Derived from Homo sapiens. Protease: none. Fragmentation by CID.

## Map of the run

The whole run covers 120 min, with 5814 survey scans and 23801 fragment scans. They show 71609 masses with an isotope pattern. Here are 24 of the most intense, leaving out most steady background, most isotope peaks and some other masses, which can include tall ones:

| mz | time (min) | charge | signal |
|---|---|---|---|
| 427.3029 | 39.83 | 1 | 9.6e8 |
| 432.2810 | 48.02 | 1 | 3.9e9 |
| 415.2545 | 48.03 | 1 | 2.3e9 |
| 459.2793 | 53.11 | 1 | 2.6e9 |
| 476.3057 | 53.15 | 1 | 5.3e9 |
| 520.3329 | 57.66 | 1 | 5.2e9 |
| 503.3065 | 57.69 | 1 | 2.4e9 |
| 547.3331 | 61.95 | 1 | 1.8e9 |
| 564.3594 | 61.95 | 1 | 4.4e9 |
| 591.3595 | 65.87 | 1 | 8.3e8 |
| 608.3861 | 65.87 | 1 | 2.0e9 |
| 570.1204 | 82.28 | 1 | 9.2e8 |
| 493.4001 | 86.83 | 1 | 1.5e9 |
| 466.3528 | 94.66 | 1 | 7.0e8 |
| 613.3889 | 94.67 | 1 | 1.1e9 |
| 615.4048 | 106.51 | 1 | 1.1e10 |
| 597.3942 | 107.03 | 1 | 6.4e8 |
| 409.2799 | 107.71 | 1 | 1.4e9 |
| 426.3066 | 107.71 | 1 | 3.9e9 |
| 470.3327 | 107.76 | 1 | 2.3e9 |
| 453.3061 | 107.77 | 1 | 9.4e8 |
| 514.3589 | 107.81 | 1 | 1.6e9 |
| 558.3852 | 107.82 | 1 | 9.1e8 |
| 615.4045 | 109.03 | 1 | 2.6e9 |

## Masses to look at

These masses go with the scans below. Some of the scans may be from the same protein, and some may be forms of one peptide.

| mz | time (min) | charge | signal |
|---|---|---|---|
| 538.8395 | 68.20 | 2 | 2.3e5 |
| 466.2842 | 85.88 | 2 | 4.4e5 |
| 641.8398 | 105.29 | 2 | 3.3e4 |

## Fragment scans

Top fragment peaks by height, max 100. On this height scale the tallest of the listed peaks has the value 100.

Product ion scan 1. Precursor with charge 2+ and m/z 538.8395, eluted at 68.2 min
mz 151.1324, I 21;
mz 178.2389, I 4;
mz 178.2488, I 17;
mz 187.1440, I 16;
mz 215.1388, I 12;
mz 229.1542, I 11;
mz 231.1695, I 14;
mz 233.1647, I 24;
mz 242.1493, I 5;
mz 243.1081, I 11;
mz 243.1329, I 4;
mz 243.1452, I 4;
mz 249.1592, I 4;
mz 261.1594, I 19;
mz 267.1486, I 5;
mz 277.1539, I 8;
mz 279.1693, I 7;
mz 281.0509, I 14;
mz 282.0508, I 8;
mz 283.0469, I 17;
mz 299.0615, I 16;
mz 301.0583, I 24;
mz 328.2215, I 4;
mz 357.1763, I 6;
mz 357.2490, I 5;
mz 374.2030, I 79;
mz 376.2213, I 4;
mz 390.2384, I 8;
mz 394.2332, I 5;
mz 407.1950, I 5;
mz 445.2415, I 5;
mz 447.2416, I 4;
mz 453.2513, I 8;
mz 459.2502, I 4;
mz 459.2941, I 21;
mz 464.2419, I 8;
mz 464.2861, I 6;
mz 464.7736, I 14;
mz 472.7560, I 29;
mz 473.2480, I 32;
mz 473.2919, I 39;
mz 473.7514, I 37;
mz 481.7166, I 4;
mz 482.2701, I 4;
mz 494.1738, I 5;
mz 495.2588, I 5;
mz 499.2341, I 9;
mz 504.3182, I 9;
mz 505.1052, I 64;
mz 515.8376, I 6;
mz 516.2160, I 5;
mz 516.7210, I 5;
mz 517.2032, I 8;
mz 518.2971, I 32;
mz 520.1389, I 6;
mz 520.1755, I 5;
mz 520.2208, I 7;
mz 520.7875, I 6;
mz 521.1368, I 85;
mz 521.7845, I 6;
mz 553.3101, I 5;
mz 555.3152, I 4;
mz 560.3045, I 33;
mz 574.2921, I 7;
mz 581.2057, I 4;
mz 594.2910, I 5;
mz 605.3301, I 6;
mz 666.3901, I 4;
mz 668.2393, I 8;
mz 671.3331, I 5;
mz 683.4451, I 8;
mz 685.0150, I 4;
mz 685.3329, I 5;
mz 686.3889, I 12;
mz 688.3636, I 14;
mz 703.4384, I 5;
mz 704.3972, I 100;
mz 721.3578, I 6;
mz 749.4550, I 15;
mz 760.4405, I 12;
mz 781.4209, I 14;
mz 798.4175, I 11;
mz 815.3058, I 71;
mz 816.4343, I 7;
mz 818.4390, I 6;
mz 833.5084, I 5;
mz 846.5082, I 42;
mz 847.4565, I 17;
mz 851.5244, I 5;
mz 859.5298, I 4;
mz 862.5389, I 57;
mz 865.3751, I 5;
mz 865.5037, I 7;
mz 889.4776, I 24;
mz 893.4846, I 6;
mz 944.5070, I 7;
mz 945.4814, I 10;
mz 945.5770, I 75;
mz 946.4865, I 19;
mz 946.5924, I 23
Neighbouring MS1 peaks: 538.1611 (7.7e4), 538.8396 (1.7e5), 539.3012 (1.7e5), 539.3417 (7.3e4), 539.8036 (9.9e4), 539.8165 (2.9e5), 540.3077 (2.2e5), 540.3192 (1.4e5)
Best match: TLLNKLYVI, probability 0.99
Protein: Kelch-like protein 22 (KLHL22, Q53GT1)
Interpreted peaks: y2 231.17, y3 394.23, y6 749.46, y7 862.54, b2 215.14, b3 328.22, b6 683.45, b7 846.51, b8 945.58, b8++ 473.29, y3-H2O 376.22, b8-H2O++ 464.29, b8-NH3++ 464.77, a2 187.14, internal KLYV 504.32

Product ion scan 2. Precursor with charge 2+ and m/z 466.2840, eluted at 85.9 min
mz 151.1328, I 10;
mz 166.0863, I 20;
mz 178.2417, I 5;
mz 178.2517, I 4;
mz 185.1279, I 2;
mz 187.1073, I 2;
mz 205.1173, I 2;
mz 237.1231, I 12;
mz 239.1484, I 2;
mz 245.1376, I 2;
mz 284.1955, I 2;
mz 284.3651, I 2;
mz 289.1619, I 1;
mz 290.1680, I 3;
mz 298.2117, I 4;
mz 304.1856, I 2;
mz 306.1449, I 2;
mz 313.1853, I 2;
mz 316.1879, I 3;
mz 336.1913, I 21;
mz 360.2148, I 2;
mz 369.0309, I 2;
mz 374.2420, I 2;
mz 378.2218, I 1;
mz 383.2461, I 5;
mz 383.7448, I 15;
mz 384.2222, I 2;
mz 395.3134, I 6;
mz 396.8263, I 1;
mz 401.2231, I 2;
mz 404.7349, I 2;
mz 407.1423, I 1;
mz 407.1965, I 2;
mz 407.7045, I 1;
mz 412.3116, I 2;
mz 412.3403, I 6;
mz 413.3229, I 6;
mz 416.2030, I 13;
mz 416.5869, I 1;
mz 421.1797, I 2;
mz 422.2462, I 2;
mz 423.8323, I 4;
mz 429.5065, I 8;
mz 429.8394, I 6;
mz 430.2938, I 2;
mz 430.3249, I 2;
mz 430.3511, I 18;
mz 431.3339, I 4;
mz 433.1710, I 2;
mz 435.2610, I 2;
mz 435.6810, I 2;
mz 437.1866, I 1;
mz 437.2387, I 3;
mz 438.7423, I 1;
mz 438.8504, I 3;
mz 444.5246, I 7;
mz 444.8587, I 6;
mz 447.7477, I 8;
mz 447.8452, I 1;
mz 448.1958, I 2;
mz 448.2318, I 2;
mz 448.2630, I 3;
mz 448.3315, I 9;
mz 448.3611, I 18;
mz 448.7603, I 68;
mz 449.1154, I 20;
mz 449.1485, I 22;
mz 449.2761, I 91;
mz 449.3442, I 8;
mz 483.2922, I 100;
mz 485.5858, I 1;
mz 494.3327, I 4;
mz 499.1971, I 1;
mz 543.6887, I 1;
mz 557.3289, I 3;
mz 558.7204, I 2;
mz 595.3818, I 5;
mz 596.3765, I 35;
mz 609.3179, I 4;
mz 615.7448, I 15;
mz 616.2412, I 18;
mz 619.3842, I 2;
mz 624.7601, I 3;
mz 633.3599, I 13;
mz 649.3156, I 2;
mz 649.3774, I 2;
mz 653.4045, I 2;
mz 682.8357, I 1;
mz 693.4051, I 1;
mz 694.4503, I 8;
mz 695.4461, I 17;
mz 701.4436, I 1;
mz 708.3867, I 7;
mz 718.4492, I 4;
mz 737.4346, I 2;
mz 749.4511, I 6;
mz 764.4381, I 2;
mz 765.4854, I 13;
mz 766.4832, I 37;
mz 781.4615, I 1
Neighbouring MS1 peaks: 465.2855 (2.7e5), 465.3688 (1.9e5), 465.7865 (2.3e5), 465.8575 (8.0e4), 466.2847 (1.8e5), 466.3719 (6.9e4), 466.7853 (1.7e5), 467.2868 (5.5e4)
Best match: NVVAVIVAF, probability 0.99
Protein: Plasma membrane calcium-transporting ATPase 4 (ATP2B4, P23634) (or a close relative)
Interpreted peaks: y1 166.09, y2 237.12, y3 336.19, y4 449.28, y6 619.38, y7 718.45, b3 313.19, b4 384.22, b5 483.29, b6 596.38, b7 695.45, b8 766.48, b8-NH3 749.45, internal AVI 284.20
Probable second peptide in the scan: IAIPVTVAF [z=2] - b2 185.13, b3 298.21, y4 437.24, b5 494.33, b6 595.38, y6 633.36, b7 694.45, b8 765.49

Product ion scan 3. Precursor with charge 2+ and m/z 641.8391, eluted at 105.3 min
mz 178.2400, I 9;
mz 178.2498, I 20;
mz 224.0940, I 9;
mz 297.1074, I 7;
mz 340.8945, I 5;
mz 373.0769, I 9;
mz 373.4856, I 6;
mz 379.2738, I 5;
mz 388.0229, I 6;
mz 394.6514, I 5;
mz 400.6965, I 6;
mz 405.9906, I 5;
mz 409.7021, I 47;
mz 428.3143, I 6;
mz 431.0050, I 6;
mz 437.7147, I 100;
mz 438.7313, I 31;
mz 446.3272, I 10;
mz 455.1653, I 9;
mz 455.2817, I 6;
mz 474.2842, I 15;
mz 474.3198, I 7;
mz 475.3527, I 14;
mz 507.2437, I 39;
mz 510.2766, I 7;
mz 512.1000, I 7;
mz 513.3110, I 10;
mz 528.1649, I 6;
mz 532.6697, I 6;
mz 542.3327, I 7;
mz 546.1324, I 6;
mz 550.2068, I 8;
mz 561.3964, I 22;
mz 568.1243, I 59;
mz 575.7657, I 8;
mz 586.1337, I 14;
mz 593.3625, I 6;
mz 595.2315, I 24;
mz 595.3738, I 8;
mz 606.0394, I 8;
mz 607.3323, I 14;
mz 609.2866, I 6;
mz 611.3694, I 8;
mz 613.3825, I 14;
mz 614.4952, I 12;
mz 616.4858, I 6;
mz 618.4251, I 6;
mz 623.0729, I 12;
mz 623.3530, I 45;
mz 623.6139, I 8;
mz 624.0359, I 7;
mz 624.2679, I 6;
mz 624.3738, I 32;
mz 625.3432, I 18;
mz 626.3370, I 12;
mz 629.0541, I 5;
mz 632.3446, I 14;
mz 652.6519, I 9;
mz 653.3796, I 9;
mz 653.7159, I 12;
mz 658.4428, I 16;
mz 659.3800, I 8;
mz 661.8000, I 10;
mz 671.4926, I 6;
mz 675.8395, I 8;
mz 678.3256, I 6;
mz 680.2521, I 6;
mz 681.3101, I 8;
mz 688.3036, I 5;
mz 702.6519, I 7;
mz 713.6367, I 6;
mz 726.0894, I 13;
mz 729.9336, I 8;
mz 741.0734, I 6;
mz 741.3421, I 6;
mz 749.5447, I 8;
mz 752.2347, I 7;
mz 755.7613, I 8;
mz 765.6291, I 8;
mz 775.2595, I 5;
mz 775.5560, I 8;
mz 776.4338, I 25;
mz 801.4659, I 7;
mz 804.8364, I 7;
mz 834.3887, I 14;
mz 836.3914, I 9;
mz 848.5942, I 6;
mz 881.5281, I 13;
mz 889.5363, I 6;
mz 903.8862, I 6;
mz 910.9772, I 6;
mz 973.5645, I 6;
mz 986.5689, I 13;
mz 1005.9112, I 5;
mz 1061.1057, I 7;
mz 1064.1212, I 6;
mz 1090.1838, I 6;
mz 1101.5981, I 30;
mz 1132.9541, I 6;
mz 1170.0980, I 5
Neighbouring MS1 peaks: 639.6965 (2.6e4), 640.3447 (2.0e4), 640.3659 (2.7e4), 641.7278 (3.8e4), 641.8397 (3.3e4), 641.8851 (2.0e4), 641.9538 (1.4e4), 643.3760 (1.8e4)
Best match: FPAILSFPLDY, probability 0.90
Protein: Ubiquitin-conjugating enzyme E2 G2 (UBE2G2, P60604)
Interpreted peaks: y2 297.11, y4 507.24, y6 741.34, b5 542.33, b7 776.43, b9 986.57, b10 1101.60

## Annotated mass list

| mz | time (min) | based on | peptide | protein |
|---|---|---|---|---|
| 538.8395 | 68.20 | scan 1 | TLLNKLYVI | KLHL22 |
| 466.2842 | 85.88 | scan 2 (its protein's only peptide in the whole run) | NVVAVIVAF | ATP2B4 (or a close relative) (rests on one peptide) |
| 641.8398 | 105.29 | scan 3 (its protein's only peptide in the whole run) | FPAILSFPLDY | UBE2G2 (rests on one peptide) |